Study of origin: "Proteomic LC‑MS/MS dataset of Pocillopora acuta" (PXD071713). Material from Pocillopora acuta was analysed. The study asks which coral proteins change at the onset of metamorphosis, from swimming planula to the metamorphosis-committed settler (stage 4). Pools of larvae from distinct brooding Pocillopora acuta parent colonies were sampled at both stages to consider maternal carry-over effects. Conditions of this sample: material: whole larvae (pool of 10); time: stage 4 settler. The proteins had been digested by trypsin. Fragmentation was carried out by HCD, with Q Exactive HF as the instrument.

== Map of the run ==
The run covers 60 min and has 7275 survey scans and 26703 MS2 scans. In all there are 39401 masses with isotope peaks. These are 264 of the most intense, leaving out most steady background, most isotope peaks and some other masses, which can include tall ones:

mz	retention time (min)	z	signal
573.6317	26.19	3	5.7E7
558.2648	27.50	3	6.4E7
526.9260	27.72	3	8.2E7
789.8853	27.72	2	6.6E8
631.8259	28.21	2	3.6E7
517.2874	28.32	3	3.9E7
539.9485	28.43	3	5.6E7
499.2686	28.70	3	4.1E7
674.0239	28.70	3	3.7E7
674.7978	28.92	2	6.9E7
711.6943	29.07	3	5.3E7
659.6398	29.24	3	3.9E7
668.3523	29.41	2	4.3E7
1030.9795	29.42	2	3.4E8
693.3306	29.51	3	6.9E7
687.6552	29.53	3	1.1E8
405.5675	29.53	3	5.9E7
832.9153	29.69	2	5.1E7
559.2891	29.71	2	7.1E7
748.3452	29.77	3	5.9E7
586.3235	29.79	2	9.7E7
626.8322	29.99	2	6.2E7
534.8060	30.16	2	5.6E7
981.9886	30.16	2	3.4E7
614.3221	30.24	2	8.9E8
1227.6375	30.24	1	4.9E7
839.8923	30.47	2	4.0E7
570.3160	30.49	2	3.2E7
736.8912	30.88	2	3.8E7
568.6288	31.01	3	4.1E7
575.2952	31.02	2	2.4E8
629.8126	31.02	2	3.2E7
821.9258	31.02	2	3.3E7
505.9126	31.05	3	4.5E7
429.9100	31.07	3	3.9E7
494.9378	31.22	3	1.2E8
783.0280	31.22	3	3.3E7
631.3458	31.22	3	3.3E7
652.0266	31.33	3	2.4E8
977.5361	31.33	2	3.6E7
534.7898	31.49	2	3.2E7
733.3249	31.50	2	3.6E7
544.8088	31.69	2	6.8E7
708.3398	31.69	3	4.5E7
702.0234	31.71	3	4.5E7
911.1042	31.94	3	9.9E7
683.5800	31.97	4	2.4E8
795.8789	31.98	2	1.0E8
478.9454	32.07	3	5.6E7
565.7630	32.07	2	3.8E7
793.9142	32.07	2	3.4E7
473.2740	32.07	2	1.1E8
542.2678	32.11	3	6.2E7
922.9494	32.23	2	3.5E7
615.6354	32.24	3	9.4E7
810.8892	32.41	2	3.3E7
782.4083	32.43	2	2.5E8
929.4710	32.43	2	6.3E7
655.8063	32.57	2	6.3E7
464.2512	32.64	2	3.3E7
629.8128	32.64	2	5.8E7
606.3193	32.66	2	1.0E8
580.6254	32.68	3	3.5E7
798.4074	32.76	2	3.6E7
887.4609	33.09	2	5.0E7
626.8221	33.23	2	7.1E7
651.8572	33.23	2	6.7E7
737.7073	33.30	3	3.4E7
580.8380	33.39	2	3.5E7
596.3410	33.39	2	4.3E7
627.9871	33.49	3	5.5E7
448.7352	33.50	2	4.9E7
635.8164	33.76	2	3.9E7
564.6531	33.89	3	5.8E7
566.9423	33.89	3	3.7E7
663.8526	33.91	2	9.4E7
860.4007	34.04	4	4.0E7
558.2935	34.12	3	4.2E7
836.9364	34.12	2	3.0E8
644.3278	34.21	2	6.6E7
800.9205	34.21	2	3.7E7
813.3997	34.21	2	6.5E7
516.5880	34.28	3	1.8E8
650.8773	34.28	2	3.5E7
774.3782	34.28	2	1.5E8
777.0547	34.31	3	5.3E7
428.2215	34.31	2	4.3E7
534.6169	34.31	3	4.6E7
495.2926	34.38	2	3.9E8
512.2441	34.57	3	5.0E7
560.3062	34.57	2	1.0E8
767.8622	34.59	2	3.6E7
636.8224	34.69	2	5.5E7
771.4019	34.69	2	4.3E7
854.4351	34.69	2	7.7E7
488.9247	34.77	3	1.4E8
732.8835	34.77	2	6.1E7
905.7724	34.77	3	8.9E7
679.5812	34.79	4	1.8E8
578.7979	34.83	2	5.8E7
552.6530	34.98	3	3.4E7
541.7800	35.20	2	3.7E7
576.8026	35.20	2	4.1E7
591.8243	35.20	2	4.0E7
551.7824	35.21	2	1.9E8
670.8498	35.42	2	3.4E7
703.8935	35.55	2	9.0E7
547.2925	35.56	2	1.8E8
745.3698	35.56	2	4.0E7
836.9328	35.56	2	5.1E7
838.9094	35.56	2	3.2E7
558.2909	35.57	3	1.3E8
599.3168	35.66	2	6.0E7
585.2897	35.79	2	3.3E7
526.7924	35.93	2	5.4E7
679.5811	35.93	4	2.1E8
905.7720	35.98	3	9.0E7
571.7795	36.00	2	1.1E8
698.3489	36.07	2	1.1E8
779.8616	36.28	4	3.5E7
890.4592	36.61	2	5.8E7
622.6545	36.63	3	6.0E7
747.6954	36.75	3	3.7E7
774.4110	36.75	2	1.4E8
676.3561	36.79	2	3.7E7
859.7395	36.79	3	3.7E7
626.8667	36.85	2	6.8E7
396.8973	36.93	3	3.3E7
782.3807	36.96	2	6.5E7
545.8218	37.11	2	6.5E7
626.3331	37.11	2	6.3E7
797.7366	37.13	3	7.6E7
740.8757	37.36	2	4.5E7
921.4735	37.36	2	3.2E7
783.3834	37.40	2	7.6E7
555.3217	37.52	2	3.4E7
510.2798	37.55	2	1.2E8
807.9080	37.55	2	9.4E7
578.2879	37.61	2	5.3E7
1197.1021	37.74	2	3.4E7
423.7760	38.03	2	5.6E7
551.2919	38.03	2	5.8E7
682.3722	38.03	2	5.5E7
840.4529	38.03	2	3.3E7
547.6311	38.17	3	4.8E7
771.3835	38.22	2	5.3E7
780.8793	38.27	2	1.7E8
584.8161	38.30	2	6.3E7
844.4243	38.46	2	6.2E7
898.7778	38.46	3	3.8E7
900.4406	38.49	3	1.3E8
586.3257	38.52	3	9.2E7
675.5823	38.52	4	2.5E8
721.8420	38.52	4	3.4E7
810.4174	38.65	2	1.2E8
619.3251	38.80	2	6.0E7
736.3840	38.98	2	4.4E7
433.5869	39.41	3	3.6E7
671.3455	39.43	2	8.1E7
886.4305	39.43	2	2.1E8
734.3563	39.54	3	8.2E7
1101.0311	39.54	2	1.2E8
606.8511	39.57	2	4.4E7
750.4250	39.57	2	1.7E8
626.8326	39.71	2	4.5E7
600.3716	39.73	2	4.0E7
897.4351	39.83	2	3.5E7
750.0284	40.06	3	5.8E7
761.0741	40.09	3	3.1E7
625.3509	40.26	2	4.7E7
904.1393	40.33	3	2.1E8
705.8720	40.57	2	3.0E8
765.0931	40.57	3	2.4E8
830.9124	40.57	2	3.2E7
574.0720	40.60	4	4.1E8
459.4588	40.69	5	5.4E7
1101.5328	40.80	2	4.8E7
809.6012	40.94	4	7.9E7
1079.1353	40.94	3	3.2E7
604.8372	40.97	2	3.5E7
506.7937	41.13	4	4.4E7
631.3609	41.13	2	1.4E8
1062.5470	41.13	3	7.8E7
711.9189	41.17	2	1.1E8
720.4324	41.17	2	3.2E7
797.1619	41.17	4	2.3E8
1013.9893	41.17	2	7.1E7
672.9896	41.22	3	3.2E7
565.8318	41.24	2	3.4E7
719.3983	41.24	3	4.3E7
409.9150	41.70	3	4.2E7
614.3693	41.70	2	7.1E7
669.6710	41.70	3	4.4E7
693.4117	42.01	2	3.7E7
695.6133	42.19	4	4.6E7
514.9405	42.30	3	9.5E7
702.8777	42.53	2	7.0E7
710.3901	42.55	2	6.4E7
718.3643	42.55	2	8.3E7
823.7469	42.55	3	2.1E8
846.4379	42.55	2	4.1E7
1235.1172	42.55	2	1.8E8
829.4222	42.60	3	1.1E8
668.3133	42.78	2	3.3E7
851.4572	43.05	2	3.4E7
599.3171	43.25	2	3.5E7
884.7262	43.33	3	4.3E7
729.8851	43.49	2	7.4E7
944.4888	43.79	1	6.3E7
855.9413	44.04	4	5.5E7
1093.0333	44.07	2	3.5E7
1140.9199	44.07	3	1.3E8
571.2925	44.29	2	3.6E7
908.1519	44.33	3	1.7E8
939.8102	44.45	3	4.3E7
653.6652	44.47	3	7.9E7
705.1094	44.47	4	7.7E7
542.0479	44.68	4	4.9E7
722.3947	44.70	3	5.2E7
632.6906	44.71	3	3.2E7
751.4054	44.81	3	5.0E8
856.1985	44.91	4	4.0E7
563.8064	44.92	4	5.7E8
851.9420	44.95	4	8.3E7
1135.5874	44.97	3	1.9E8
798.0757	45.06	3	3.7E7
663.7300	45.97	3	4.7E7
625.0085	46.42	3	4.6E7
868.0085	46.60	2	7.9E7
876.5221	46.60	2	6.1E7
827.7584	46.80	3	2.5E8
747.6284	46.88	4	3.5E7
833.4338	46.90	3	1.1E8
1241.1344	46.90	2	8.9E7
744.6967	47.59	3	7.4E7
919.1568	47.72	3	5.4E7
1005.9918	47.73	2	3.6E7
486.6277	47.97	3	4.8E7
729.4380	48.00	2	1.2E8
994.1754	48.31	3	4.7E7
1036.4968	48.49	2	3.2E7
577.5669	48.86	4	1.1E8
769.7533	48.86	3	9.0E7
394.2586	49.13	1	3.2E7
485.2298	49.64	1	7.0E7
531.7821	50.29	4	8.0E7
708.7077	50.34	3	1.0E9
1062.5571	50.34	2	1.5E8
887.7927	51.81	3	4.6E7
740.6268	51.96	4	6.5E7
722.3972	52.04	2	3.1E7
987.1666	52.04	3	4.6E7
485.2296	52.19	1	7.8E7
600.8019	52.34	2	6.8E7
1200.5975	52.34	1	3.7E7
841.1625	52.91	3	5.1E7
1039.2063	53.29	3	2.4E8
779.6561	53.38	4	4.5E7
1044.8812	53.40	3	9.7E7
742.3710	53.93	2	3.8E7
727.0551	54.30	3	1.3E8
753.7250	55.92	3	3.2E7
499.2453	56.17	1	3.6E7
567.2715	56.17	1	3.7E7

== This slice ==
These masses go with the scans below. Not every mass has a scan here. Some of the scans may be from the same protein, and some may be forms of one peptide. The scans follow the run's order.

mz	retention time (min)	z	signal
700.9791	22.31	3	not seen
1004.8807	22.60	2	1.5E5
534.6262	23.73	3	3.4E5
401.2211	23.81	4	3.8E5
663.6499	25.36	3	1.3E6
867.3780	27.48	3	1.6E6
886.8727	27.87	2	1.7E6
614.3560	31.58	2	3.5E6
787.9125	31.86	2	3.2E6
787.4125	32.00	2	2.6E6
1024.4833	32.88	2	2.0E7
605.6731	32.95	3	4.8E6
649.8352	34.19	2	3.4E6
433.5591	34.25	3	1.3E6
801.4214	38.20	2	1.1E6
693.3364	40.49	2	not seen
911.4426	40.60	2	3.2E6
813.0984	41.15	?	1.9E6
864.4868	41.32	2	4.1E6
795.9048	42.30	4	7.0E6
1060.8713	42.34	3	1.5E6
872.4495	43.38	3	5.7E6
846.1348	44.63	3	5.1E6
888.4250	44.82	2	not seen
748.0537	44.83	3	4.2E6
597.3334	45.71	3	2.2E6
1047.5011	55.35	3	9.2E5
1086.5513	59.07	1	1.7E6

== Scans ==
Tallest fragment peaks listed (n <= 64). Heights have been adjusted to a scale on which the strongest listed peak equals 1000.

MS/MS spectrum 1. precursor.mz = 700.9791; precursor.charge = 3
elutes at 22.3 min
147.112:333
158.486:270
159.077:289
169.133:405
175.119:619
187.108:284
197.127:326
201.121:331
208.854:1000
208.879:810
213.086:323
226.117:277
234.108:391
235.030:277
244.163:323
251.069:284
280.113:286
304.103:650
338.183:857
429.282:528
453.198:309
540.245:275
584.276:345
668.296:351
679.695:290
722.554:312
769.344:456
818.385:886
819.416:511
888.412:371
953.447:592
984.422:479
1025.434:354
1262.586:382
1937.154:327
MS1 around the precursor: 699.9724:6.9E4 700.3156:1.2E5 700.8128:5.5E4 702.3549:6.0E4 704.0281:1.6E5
Putative peptide: no reliable match

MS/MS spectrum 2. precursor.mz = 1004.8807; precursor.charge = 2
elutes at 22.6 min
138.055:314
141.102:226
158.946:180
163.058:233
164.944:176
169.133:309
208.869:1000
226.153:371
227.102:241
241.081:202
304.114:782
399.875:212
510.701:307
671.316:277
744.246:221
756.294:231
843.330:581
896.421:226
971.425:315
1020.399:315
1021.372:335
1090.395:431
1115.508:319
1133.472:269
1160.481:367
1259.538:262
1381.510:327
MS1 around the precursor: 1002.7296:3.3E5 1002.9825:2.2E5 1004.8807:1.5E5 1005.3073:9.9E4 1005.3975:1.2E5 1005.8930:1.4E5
Putative peptide: (ac)-SANTSC(cam)DAMEYDC(cam)DVTK
Match probability: 35%
Next best: SANTSC(cam)DAMEYDC(cam)DVTK(ac) [10%]
Source protein: DIS3-like exonuclease 2 (pdam_00009227, A0A3M6UA93, Pocillopora damicornis), if the peptide is right
Fragment annotation, assuming the first: y9 1160.481

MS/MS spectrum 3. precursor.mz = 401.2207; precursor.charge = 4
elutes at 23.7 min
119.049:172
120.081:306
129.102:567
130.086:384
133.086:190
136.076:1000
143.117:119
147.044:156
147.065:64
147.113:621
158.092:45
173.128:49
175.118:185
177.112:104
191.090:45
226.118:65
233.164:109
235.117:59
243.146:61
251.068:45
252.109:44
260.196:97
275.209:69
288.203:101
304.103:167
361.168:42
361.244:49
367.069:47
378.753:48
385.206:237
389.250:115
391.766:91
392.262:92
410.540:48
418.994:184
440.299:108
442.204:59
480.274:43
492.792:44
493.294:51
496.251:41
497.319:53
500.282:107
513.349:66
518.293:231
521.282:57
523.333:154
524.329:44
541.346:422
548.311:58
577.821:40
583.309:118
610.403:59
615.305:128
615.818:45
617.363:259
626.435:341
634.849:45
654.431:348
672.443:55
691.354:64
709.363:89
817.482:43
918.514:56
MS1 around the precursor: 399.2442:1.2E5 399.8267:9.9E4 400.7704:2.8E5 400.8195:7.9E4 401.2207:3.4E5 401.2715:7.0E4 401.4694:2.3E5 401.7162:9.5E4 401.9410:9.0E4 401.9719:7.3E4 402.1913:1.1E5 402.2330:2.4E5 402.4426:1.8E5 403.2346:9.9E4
Putative peptide: YGLNHVTSLVENKK
Match probability: 99%
Source protein: 60S ribosomal protein L7a (PMEA_00021390, A0AAU9VTU9, Pocillopora meandrina)
Fragment annotation: y1-H2O 129.102, y1-NH3 130.086, imm(Y) 136.076, y1 147.113, y2 275.209, y3 389.250, y13+++ 480.274, y4-H2O 500.282, y4 518.293, y10++ 577.821, y5 617.363, y11++ 634.849, y7 817.482, y8 918.514

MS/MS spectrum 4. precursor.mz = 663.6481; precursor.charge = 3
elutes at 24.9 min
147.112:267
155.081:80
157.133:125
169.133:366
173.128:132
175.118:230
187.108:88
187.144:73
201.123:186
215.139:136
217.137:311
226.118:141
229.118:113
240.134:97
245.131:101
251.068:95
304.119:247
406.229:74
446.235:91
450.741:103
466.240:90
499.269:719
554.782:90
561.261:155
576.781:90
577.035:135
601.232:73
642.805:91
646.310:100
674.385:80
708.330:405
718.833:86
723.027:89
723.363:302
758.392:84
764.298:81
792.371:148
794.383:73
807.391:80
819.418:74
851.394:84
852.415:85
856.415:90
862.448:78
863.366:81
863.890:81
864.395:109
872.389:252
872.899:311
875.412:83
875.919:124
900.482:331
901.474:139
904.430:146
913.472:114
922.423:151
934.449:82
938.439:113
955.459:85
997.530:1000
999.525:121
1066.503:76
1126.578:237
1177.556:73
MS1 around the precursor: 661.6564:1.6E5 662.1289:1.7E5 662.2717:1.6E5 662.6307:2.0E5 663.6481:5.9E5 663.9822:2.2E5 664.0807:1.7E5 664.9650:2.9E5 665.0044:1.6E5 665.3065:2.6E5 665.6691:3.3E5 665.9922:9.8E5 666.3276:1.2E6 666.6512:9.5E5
Putative peptide: LMEEM(ox)NVEPPEELREK
Match probability: 99%
Source protein: Uncharacterized protein (pdam_00009557, A0A3M6UQ92, Pocillopora damicornis)
Fragment annotation: y1 147.112, a2 217.137, b2 245.131, y7++ 450.741, y8++ 499.269, y9-H2O++ 554.782, y5 674.385, b6 764.298, b7 863.366, y14-H2O++ 863.890, y14-NH3++ 864.395, y14++ 872.899, y7 900.482, y15++ 938.439, y8 997.530, y9 1126.578

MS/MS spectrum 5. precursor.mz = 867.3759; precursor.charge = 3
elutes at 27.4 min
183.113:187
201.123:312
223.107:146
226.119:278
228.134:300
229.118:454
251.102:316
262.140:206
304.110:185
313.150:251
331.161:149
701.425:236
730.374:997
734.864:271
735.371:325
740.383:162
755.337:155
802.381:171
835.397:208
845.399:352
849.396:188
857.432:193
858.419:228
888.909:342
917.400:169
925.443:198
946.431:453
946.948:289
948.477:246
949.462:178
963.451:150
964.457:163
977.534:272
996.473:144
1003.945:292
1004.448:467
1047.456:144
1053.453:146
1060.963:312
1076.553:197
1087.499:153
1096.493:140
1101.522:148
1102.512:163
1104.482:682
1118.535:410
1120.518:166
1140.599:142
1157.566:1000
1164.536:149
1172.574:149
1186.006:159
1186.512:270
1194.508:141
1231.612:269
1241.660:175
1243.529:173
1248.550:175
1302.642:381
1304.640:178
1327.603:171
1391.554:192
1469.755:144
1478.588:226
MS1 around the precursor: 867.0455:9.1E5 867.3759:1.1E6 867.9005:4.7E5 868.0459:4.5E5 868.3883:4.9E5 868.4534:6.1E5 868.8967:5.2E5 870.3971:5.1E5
Putative peptide: LDYSNDDSSFQYYRDPGSNIDK as its M+1 isotope
Match probability: 99%
Source protein: F5/8 type C domain-containing protein (PMEA_00023376, A0AAU9XHX9, Pocillopora meandrina)
Fragment annotation: a2 201.123, b2 229.118, y2 262.140, y7 730.374, y8 845.399, y15++ 888.909, y16++ 946.431, y17++ 1003.945, y17++ isotope 1004.448, y18++ 1060.963, y19++ 1104.482, y20++ 1186.006, y20++ isotope 1186.512, y21++ 1243.529, y11 1327.603

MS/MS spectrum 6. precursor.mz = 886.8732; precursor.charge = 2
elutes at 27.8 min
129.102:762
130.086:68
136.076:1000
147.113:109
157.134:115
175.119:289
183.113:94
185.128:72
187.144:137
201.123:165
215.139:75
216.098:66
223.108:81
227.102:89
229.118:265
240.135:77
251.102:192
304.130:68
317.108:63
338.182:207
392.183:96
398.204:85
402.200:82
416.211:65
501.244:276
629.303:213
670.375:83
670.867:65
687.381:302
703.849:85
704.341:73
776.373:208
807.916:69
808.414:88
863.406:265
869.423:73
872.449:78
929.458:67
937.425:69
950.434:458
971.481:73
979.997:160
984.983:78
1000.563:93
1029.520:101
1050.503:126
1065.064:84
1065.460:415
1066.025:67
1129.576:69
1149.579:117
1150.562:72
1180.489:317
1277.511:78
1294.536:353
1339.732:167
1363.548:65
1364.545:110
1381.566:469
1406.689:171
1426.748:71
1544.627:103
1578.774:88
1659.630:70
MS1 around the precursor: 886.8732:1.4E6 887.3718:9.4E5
Putative peptide: LDYSNDDSSFQYYR
Match probability: 99%
Source protein: F5/8 type C domain-containing protein (PMEA_00023376, A0AAU9XHX9, Pocillopora meandrina)
Fragment annotation: imm(Y) 136.076, y1 175.119, a2 201.123, int YS-CO 223.108, b2 229.118, int YS 251.102, int SND 317.108, y2 338.182, b3 392.183, y3 501.244, y4 629.303, y5 776.373, y6 863.406, y7 950.434, y8 1065.460, y9 1180.489, y10-NH3 1277.511, y10 1294.536, y11-H2O 1363.548, y11-NH3 1364.545, y11 1381.566, y12 1544.627

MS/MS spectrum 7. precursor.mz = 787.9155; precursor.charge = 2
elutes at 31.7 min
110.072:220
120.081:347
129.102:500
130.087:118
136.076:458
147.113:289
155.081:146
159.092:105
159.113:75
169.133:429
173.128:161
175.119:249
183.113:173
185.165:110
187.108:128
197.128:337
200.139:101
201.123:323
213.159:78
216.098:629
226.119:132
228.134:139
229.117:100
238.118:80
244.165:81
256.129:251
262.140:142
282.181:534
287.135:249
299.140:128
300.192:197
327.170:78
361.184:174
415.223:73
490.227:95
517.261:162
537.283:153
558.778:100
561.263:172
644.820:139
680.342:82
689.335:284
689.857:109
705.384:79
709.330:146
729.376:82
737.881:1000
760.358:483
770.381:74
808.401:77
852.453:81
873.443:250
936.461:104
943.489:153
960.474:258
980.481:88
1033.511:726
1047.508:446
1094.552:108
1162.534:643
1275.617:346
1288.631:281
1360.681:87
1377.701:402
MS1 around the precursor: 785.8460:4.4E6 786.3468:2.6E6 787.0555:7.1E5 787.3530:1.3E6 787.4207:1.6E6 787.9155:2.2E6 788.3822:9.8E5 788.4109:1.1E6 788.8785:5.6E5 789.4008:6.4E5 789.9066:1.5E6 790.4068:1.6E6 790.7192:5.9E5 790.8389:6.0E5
Putative peptide: VPPSVNQFTQTLDK as its M+1 isotope
Match probability: 99%
Source protein: 60S ribosomal protein L7a (PMEA_00021390, A0AAU9VTU9, Pocillopora meandrina)
Fragment annotation: imm(F) 120.081, y1-H2O 129.102, y1-NH3 130.087, y1 147.113, a2 169.133, b2 197.128, y2 262.140, y6 705.384, y13++ 737.881, y7 852.453, y9 1094.552, y12-NH3 1360.681, y12 1377.701

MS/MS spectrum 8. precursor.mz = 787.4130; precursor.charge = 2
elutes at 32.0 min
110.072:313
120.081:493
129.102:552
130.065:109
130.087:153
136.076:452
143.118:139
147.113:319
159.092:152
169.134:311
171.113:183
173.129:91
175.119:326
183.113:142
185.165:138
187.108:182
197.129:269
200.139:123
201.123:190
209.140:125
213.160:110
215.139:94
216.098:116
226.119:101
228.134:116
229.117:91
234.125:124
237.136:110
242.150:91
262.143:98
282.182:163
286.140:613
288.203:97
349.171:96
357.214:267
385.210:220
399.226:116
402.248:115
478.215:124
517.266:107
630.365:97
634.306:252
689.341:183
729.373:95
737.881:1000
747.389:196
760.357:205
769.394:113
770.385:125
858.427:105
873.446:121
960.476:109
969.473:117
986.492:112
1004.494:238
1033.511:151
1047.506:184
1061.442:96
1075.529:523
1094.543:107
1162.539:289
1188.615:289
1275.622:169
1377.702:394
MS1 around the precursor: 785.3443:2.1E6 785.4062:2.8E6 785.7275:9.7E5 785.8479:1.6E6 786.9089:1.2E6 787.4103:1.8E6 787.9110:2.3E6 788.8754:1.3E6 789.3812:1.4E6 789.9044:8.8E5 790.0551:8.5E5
Putative peptide: VPPSVNQFTQTLDK
Match probability: 90%
Source protein: 60S ribosomal protein L7a (PMEA_00021390, A0AAU9VTU9, Pocillopora meandrina)
Fragment annotation: imm(F) 120.081, y1-H2O 129.102, y1-NH3 130.087, y1 147.113, a2 169.134, b2 197.129, y2 262.143, y3-H2O 357.214, y13-NH3++ 729.373, y13++ 737.881, y9 1094.543, y12 1377.702

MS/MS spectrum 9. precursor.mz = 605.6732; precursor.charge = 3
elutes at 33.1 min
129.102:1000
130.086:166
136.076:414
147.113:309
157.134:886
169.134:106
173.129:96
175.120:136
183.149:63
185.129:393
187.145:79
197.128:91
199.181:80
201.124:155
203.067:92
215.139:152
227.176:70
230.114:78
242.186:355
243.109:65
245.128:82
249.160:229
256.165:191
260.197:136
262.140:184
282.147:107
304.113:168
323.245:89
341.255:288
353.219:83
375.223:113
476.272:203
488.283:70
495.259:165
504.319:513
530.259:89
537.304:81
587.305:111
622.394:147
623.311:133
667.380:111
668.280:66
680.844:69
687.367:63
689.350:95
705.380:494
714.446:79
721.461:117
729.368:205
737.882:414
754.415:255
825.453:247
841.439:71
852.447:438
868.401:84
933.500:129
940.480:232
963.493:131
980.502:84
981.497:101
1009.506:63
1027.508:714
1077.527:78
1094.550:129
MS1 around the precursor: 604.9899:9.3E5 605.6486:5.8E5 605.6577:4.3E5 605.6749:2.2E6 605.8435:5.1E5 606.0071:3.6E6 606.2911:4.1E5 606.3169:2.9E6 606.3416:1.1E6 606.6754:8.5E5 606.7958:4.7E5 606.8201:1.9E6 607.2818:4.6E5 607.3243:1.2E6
Against scan 8, this peptide measures about 241.19 Da heavier. Shared peaks include scan 8's y1, y2, y9 and y13++.
Putative peptide: LKVPPSVNQFTQTLDK
Match probability: 99%
Source protein: 60S ribosomal protein L7a (PMEA_00021390, A0AAU9VTU9, Pocillopora meandrina)
Fragment annotation: y1-H2O 129.102, y1-NH3 130.086, y1 147.113, b2 242.186, y2 262.140, int PPS 282.147, b3-H2O 323.245, b3 341.255, y3 375.223, y4 476.272, int PPSVN 495.259, y5-NH3 587.305, b6 622.394, int PPSVNQ 623.311, y12-NH3++ 680.844, y6-H2O 687.367, y12++ 689.350, y6 705.380, b7 721.461, y13-NH3++ 729.368, y13++ 737.882, y7 852.447, y8 980.502, y8 isotope 981.497, y9-NH3 1077.527, y9 1094.550

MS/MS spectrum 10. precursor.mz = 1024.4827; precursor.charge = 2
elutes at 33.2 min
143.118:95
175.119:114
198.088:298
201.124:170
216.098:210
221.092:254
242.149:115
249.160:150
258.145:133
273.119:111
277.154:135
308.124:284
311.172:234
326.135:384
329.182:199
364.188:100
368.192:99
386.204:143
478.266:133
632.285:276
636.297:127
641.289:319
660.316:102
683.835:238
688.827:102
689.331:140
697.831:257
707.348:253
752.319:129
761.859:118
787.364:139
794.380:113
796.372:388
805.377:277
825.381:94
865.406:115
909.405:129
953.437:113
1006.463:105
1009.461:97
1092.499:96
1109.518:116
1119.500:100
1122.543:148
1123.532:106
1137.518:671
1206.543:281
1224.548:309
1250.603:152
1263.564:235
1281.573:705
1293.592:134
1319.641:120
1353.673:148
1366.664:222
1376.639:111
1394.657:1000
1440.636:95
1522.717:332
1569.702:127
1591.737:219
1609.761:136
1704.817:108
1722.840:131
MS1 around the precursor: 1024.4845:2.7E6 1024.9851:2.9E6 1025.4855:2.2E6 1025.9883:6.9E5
Putative peptide: SYKVEFSNDGSTFQFYK as its M+1 isotope
Match probability: 65%
Source protein: F5/8 type C domain-containing protein (PMEA_00023376, A0AAU9XHX9, Pocillopora meandrina), if the peptide is right
Fragment annotation: b4 478.266, y9 1092.499, y10 1206.543, y11 1293.592, y12 1440.636, y13 1569.702

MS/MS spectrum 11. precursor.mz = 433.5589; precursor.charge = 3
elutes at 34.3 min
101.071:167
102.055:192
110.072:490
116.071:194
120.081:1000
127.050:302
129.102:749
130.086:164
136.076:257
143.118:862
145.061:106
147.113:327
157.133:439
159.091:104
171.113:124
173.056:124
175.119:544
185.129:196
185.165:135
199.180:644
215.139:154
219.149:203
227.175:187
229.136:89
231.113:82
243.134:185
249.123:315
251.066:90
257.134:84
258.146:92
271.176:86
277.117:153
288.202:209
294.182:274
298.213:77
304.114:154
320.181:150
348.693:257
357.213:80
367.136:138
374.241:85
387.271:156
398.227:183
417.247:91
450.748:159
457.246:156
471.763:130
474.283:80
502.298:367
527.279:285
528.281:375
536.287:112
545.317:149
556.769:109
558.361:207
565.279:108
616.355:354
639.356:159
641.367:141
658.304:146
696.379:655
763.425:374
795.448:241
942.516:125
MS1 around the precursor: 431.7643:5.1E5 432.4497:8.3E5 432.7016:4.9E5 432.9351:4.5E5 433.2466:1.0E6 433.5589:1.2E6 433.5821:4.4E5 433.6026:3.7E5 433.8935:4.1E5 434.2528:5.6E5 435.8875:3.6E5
Putative peptide: GDEDKILAYFK
Match probability: 99%
Source protein: C-type lectin domain-containing protein (pdam_00008398, A0A3M6TB19, Pocillopora damicornis)
Fragment annotation: imm(E) 102.055, imm(F) 120.081, y1-H2O 129.102, y1-NH3 130.086, imm(Y) 136.076, a2 145.061, y1 147.113, b2 173.056, y2 294.182, int ILA 298.213, int DKI 357.213, y3 457.246, y4 528.281, y5 641.367, b6 658.304
Another precursor seems to contribute: LLEFVGHDVLR/3 at m/z 433.25, with y1 175.119, b2 227.175, y2 288.202, y3 387.271, y4 502.298, y5 639.356, y6 696.379, y7 795.448, y8 942.516

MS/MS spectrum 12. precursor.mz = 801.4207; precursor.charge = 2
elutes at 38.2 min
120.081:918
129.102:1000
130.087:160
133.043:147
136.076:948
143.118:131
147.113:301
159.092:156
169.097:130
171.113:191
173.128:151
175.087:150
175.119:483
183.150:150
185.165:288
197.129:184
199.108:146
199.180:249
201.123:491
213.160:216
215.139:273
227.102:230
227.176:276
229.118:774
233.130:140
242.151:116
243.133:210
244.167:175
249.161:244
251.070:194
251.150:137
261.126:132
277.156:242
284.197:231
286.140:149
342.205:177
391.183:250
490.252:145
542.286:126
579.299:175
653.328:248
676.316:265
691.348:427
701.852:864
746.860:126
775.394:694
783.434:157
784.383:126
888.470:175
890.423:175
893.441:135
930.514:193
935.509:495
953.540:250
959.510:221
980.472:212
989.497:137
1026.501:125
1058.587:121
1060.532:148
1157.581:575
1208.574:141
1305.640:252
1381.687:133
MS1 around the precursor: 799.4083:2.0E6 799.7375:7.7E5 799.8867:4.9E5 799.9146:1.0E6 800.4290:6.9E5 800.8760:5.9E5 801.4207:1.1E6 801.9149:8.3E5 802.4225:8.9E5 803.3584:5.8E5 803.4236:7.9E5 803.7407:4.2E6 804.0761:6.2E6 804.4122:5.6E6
Putative peptide: YLVFVSSGGPTAEFK
Match probability: 40%
Source protein: VWFA domain-containing protein (pdam_00004429, A0A3M6URN0, Pocillopora damicornis), if the peptide is right
Fragment annotation: imm(F) 120.081, y1-H2O 129.102, y1-NH3 130.087, imm(Y) 136.076, y1 147.113, a2 249.161, b2 277.156, y9 893.441, y10 980.472, b10-H2O 989.497, y12-H2O 1208.574

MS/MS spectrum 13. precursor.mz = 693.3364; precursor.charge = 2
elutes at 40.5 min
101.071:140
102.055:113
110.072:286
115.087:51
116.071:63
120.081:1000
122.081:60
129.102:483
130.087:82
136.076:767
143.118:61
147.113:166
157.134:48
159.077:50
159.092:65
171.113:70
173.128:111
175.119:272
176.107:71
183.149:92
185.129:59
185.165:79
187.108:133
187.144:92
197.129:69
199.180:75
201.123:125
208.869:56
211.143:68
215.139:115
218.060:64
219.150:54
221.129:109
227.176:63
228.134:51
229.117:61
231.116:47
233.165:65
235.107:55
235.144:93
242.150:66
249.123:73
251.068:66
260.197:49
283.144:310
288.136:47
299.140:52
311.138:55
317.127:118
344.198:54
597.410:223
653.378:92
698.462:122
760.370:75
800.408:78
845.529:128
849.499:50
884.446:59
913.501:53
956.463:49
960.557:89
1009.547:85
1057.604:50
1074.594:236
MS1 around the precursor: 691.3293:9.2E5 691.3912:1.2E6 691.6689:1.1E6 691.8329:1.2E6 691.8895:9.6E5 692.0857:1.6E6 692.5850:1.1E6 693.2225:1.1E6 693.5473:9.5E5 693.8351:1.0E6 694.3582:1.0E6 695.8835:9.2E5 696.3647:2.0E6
Putative peptide: C(cam)GVIFTNFNWK
Match probability: 55%
Source protein: C-type lectin domain-containing protein (pdam_00008398, A0A3M6TB19, Pocillopora damicornis), if the peptide is right
Fragment annotation: imm(F) 120.081, y1-H2O 129.102, y1-NH3 130.087, y1 147.113, imm(W) 159.092, b2 218.060, b3 317.127, y7 956.463
Another precursor seems to contribute: FYNDFTPILVR/2 at m/z 692.87, with y1 175.119, b2 311.138, y5 597.410, y7 845.529, y8 960.557, y9 1074.594

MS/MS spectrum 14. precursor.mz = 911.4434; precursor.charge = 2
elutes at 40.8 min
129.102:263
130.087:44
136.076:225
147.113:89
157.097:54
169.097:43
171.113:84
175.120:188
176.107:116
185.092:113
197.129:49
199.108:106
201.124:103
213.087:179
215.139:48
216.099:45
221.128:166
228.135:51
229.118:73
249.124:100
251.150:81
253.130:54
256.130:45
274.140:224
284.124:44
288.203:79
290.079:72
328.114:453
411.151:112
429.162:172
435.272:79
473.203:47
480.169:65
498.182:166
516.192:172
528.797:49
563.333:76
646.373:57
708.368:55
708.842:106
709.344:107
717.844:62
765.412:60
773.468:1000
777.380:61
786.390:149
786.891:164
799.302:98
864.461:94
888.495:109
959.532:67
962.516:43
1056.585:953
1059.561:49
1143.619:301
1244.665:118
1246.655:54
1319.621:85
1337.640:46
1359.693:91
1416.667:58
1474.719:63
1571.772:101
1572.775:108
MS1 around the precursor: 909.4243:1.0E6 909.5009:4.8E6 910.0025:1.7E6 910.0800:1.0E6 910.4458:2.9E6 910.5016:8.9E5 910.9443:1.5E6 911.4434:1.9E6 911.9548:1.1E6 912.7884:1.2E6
Putative peptide: FTPDDTSPADPIQFLR as its M+2 isotope
Match probability: 99%
Source protein: C-type lectin domain-containing protein (pdam_00008398, A0A3M6TB19, Pocillopora damicornis)
Fragment annotation: int SP-CO 157.097, int PA 169.097, int TP-CO 171.113, y1 175.120, int SP 185.092, int TP 199.108, int PD 213.087, a2 221.128, b2 249.124, int SPA 256.130, int PAD 284.124, y2 288.203, int PDD 328.114, int TPDD 429.162, y3 435.272, int PDDTS 516.192, y9++ 528.797, y4 563.333, y6 773.468, y14-H2O++ 777.380, y14++ 786.390, y14++ isotope 786.891, y7 888.495, y8 959.532, y9 1056.585, y10 1143.619, y11 1244.665, y12 1359.693, y13 1474.719, y14 1571.772, y14 isotope 1572.775

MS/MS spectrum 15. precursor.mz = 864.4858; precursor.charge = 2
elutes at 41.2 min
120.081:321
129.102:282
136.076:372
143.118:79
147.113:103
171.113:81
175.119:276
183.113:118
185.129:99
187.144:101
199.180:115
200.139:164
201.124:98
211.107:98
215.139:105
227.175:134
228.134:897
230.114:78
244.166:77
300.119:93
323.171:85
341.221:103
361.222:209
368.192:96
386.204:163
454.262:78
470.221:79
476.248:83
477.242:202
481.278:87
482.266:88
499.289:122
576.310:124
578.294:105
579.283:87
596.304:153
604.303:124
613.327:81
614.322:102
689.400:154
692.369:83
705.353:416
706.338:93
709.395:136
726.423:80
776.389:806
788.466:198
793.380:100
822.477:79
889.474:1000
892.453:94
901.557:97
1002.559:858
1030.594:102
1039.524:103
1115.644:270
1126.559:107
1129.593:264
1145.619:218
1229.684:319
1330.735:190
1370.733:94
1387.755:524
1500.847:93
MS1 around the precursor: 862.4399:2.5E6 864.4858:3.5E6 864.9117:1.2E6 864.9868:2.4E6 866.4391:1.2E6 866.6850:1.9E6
Putative peptide: LNIGTNLLLATQDSVR
Match probability: 99%
Source protein: F5/8 type C domain-containing protein (PMEA_00023376, A0AAU9XHX9, Pocillopora meandrina)
Fragment annotation: int IG-CO 143.118, int IG 171.113, y1 175.119, int LA 185.129, int LL-CO 199.180, a2 200.139, b2-NH3 211.107, int LL 227.175, b2 228.134, int TQ 230.114, b3 341.221, y3 361.222, int NIGT 386.204, y4 476.248, b5-H2O 481.278, b5-NH3 482.266, b5 499.289, b6-NH3 596.304, y5 604.303, b6 613.327, y6 705.353, b7-NH3 709.395, b7 726.423, y7 776.389, b8-NH3 822.477, y8 889.474, y9 1002.559, y10 1115.644, y11 1229.684, y12 1330.735, y13-NH3 1370.733, y13 1387.755, y14 1500.847

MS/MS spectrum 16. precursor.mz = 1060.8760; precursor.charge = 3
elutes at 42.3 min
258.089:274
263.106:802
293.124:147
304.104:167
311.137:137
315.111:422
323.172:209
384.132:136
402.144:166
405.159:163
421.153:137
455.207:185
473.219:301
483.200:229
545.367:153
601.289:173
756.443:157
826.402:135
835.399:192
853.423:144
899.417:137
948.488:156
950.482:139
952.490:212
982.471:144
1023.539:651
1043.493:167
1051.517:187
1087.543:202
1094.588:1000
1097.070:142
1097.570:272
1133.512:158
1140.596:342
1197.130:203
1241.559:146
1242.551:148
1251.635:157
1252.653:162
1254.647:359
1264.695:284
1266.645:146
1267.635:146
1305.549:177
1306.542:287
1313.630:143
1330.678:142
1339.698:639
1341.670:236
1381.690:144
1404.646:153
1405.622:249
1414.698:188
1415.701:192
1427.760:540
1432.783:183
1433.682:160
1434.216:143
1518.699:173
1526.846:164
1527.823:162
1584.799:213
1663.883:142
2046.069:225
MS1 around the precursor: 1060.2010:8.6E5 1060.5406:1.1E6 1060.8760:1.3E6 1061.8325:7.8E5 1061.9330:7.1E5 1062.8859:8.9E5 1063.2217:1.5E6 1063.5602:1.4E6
Putative peptide: GPC(cam)SVGLDISFPGVEHVYGIPEHADTLALK as its M+2 isotope
Match probability: 90%
Source protein: Glucosidase II subunit alpha (pdam_00017684, A0A3M6TBU7, Pocillopora damicornis)
Fragment annotation: int PC(cam) 258.089, b3 315.111, b4-H2O 384.132, b4 402.144, b5-H2O 483.200, y5 545.367, y19++ 1023.539, y10 1094.588, y20++ 1097.070, y20++ isotope 1097.570, y21++ 1140.596, y22++ 1197.130, y23++ 1254.647, y12 1264.695, y25-H2O++ 1330.678, y25++ 1339.698, y13 1427.760, y15 1663.883, y19 2046.069

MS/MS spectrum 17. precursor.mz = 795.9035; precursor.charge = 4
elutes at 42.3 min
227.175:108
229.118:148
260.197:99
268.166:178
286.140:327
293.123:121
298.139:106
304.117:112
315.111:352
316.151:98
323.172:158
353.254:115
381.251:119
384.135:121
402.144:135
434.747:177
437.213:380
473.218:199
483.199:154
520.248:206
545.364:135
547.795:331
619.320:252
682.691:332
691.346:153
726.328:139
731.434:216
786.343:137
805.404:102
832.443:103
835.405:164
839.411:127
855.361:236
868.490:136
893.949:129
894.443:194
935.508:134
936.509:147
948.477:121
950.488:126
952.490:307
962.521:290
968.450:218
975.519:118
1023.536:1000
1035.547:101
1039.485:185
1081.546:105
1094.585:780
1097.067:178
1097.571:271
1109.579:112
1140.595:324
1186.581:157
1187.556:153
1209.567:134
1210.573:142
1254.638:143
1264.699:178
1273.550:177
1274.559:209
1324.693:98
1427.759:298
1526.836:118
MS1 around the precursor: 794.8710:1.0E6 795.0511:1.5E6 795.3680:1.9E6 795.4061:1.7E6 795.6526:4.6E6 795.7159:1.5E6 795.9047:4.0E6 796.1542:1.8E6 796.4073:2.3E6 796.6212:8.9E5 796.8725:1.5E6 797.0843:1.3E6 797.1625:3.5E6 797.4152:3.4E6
Putative peptide: GPC(cam)SVGLDISFPGVEHVYGIPEHADTLALK as its M+2 isotope
Match probability: 99%
Source protein: Glucosidase II subunit alpha (pdam_00017684, A0A3M6TBU7, Pocillopora damicornis)
Fragment annotation: int LD 229.118, y2 260.197, int GIP 268.166, int GLD 286.140, int DIS-H2O 298.139, b3 315.111, int DIS 316.151, b4-H2O 384.135, b4 402.144, y8++ 434.747, b5-H2O 483.199, int PGVEH 520.248, y5 545.364, y10++ 547.795, int PGVEHV 619.320, y19+++ 682.691, y7 731.434, b8 786.343, y15++ 832.443, y8 868.490, b10-H2O 968.450, y19++ 1023.536, y10 1094.585, y20++ 1097.067, y20++ isotope 1097.571, y21++ 1140.595, y23++ 1254.638, y12 1264.699, y13 1427.759, y14 1526.836

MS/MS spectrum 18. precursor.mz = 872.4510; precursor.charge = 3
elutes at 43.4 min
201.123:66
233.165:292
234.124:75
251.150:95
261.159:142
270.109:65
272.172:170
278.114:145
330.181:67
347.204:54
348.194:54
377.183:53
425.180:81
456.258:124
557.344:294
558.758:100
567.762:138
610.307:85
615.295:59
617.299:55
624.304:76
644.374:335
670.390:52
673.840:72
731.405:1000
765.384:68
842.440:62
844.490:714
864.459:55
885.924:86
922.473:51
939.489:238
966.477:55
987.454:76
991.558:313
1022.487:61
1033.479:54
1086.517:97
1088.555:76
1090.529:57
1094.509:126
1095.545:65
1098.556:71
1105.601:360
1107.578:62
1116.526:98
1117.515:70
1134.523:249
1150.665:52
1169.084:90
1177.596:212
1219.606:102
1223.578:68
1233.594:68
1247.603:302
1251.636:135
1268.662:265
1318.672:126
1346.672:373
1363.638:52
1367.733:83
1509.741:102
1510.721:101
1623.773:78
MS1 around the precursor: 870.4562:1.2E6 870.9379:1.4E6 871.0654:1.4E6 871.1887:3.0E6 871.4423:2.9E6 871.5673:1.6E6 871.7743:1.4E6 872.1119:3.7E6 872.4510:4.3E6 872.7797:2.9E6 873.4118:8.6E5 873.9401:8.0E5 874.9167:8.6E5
Putative peptide: IFSANNDRDTIVYNFLSSPITAR as its M+1 isotope
Match probability: 99%
Source protein: F5/8 type C domain-containing protein (PMEA_00023376, A0AAU9XHX9, Pocillopora meandrina)
Fragment annotation: int LS 201.123, a2 233.165, b2 261.159, int YN 278.114, b3-H2O 330.181, y3 347.204, b3 348.194, int VYN 377.183, int YNF 425.180, y5 557.344, b10-H2O++ 558.758, b10++ 567.762, b11-H2O++ 615.295, b11++ 624.304, y6 644.374, b12++ 673.840, y7 731.405, y8 844.490, b15++ 885.924, y9 991.558, b9 1033.479, y19++ 1098.556, y10 1105.601, b10 1134.523, y21-NH3++ 1169.084, y21++ 1177.596, a11 1219.606, b11 1247.603, y11-NH3 1251.636, y11 1268.662, a12 1318.672, b12 1346.672, y12 1367.733, b13 1509.741, b14 1623.773

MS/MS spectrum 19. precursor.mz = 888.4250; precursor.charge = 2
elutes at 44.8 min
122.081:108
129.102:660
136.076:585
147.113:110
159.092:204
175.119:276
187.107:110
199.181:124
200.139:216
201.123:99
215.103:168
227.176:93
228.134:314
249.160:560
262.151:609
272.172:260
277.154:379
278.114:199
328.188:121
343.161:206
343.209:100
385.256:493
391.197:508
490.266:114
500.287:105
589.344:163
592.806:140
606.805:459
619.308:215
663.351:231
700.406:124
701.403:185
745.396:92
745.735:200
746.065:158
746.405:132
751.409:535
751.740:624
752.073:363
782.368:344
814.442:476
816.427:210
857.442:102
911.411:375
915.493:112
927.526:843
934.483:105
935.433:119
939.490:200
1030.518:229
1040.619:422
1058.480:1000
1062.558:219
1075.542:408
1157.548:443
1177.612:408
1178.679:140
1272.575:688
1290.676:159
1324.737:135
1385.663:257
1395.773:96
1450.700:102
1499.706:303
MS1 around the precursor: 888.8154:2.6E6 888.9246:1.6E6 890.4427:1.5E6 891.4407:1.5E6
Putative peptide: LYNLDVFEYELDSR
Match probability: 99%
Source protein: Glucosidase II subunit alpha (pdam_00017684, A0A3M6TBU7, Pocillopora damicornis)
Fragment annotation: imm(Y) 136.076, y1 175.119, a2 249.160, y2 262.151, b2 277.154, int LDV 328.188, int NLD 343.161, b3 391.197, y4 490.266, b5 619.308, y6 782.368, y7 911.411, y8 1058.480, b9 1157.548, y10 1272.575, y11 1385.663, y12 1499.706

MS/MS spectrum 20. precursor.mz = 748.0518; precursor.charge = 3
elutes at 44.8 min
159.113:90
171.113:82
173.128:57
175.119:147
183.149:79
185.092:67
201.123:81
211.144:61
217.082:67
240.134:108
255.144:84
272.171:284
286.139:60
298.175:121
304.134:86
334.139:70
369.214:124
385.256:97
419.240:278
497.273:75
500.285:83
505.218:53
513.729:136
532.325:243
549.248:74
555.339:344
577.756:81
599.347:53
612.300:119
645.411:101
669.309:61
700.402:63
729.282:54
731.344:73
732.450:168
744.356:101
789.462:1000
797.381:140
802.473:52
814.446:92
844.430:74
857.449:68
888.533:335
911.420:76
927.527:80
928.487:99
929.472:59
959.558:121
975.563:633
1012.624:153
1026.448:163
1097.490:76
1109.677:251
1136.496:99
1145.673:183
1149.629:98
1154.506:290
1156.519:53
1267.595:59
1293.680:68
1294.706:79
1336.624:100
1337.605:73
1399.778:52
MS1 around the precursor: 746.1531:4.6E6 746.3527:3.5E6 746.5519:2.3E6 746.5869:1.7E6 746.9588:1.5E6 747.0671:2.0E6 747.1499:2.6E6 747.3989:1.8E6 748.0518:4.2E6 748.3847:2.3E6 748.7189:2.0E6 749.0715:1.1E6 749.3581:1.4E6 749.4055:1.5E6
Putative peptide: none found

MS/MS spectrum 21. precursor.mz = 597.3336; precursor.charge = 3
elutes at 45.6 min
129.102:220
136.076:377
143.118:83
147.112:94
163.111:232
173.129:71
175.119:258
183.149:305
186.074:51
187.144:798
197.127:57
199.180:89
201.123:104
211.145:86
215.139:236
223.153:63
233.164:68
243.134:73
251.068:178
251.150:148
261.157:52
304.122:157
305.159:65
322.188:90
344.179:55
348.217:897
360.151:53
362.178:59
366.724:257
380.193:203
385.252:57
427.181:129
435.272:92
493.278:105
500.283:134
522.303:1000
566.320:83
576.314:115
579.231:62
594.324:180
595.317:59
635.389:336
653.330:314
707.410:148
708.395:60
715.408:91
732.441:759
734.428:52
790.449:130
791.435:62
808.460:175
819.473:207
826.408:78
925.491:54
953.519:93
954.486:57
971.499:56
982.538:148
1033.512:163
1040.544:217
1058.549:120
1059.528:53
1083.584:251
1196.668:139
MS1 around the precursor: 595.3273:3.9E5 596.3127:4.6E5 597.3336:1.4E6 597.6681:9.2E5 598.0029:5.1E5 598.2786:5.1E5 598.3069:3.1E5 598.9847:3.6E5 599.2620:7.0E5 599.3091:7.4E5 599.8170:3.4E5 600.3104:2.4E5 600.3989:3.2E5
Putative peptide: TLELHLTYSPISLFR
Match probability: 99%
Source protein: Cleft lip and palate transmembrane protein 1 (pdam_00006485, A0A3M6THL7, Pocillopora damicornis)
Fragment annotation: imm(Y) 136.076, int IS-CO 173.129, y1 175.119, int PI-CO 183.149, a2 187.144, b2-H2O 197.127, int IS 201.123, int PI 211.145, b2 215.139, int LE 243.134, int LH 251.150, y2-NH3 305.159, y2 322.188, b3 344.179, y6++ 366.724, int ELH 380.193, y3 435.272, int LELH 493.278, y4 522.303, b5-H2O 576.314, b5 594.324, y5 635.389, b6 707.410, y6-NH3 715.408, y6 732.441, b7-H2O 790.449, b7 808.460, y7 819.473, b8-H2O 953.519, y8 982.538, b9-H2O 1040.544, b9 1058.549, y9 1083.584, y10 1196.668

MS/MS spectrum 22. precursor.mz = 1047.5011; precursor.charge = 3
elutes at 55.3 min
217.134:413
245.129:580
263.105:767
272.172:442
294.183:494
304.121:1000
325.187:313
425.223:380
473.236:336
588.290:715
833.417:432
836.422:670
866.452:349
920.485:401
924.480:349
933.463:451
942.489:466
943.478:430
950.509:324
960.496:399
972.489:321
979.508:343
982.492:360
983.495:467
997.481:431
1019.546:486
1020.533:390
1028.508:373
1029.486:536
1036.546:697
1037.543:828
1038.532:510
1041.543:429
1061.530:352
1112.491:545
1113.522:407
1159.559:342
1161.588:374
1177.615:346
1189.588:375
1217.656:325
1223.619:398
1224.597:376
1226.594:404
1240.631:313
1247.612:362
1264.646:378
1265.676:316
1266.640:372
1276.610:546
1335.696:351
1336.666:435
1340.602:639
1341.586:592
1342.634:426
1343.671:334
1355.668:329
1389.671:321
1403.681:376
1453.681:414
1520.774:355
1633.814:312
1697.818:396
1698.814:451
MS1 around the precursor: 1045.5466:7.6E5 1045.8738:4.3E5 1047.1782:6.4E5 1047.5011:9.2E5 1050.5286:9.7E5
Putative peptide: HIQEALLDVYGDFDWFEQVTVDHFSK as its M+2 isotope
Match probability: 60%
Source protein: C-type lectin domain-containing protein (pdam_00008398, A0A3M6TB19, Pocillopora damicornis), if the peptide is right
Fragment annotation: y7 833.417, b8 920.485, b9 1019.546, y10 1189.588, y11 1336.666

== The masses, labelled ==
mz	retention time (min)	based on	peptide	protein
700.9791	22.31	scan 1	not assigned	-
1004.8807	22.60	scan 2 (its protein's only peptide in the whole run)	(ac)-SANTSC(cam)DAMEYDC(cam)DVTK (only a guess)	DIS3-like exonuclease 2 (A0A3M6UA93), if the peptide is right (rests on one peptide)
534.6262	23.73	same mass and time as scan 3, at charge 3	YGLNHVTSLVENKK	60S ribosomal protein L7a (A0AAU9VTU9)
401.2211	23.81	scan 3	YGLNHVTSLVENKK	60S ribosomal protein L7a (A0AAU9VTU9)
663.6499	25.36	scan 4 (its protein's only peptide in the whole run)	LMEEM(ox)NVEPPEELREK	Uncharacterized protein (A0A3M6UQ92) (rests on one peptide)
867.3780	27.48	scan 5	LDYSNDDSSFQYYRDPGSNIDK as its M+1 isotope	F5/8 type C domain-containing protein (A0AAU9XHX9)
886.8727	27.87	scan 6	LDYSNDDSSFQYYR	F5/8 type C domain-containing protein (A0AAU9XHX9)
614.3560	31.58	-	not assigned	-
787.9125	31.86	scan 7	VPPSVNQFTQTLDK as its M+1 isotope	60S ribosomal protein L7a (A0AAU9VTU9)
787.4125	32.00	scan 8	VPPSVNQFTQTLDK	60S ribosomal protein L7a (A0AAU9VTU9)
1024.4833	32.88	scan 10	SYKVEFSNDGSTFQFYK as its M+1 isotope (uncertain)	F5/8 type C domain-containing protein (A0AAU9XHX9), if the peptide is right
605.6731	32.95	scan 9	LKVPPSVNQFTQTLDK	60S ribosomal protein L7a (A0AAU9VTU9)
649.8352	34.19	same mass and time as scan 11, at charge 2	GDEDKILAYFK	C-type lectin domain-containing protein (A0A3M6TB19)
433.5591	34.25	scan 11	GDEDKILAYFK	C-type lectin domain-containing protein (A0A3M6TB19)
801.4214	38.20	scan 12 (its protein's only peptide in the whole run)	YLVFVSSGGPTAEFK (only a guess)	VWFA domain-containing protein (A0A3M6URN0), if the peptide is right (rests on one peptide)
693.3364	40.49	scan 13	C(cam)GVIFTNFNWK (uncertain)	C-type lectin domain-containing protein (A0A3M6TB19), if the peptide is right
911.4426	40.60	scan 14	FTPDDTSPADPIQFLR as its M+2 isotope	C-type lectin domain-containing protein (A0A3M6TB19)
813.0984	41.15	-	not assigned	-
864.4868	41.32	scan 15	LNIGTNLLLATQDSVR	F5/8 type C domain-containing protein (A0AAU9XHX9)
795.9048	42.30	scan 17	GPC(cam)SVGLDISFPGVEHVYGIPEHADTLALK as its M+2 isotope	Glucosidase II subunit alpha (A0A3M6TBU7)
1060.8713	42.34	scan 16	GPC(cam)SVGLDISFPGVEHVYGIPEHADTLALK as its M+2 isotope	Glucosidase II subunit alpha (A0A3M6TBU7)
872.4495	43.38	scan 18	IFSANNDRDTIVYNFLSSPITAR as its M+1 isotope	F5/8 type C domain-containing protein (A0AAU9XHX9)
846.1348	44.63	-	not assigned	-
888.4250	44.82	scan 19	LYNLDVFEYELDSR	Glucosidase II subunit alpha (A0A3M6TBU7)
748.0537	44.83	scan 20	not assigned	-
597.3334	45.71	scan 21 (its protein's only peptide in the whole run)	TLELHLTYSPISLFR	Cleft lip and palate transmembrane protein 1 (A0A3M6THL7) (rests on one peptide)
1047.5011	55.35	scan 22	HIQEALLDVYGDFDWFEQVTVDHFSK as its M+2 isotope (uncertain)	C-type lectin domain-containing protein (A0A3M6TB19), if the peptide is right
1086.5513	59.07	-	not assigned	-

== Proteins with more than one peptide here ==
- Scans 3, 7, 8 and 9: 3 peptides of 60S ribosomal protein L7a (PMEA_00021390, A0AAU9VTU9, Pocillopora meandrina). These scans cover residues 80-95 and 144-157 of its 269 residues.
- Scans 5, 6, 15 and 18: 4 peptides of F5/8 type C domain-containing protein (PMEA_00023376, A0AAU9XHX9, Pocillopora meandrina). These scans cover residues 88-103, 231-252 and 406-428 of its 450 residues. Scan 10 may belong here too.
- Scans 11 and 14: 2 peptides of C-type lectin domain-containing protein (pdam_00008398, A0A3M6TB19, Pocillopora damicornis). These scans cover residues 372-382 and 385-400 of its 887 residues. Scans 13 and 22 may belong here too.
- Scans 16, 17 and 19: 2 peptides of Glucosidase II subunit alpha (pdam_00017684, A0A3M6TBU7, Pocillopora damicornis). These scans cover residues 287-316 and 326-339 of its 961 residues.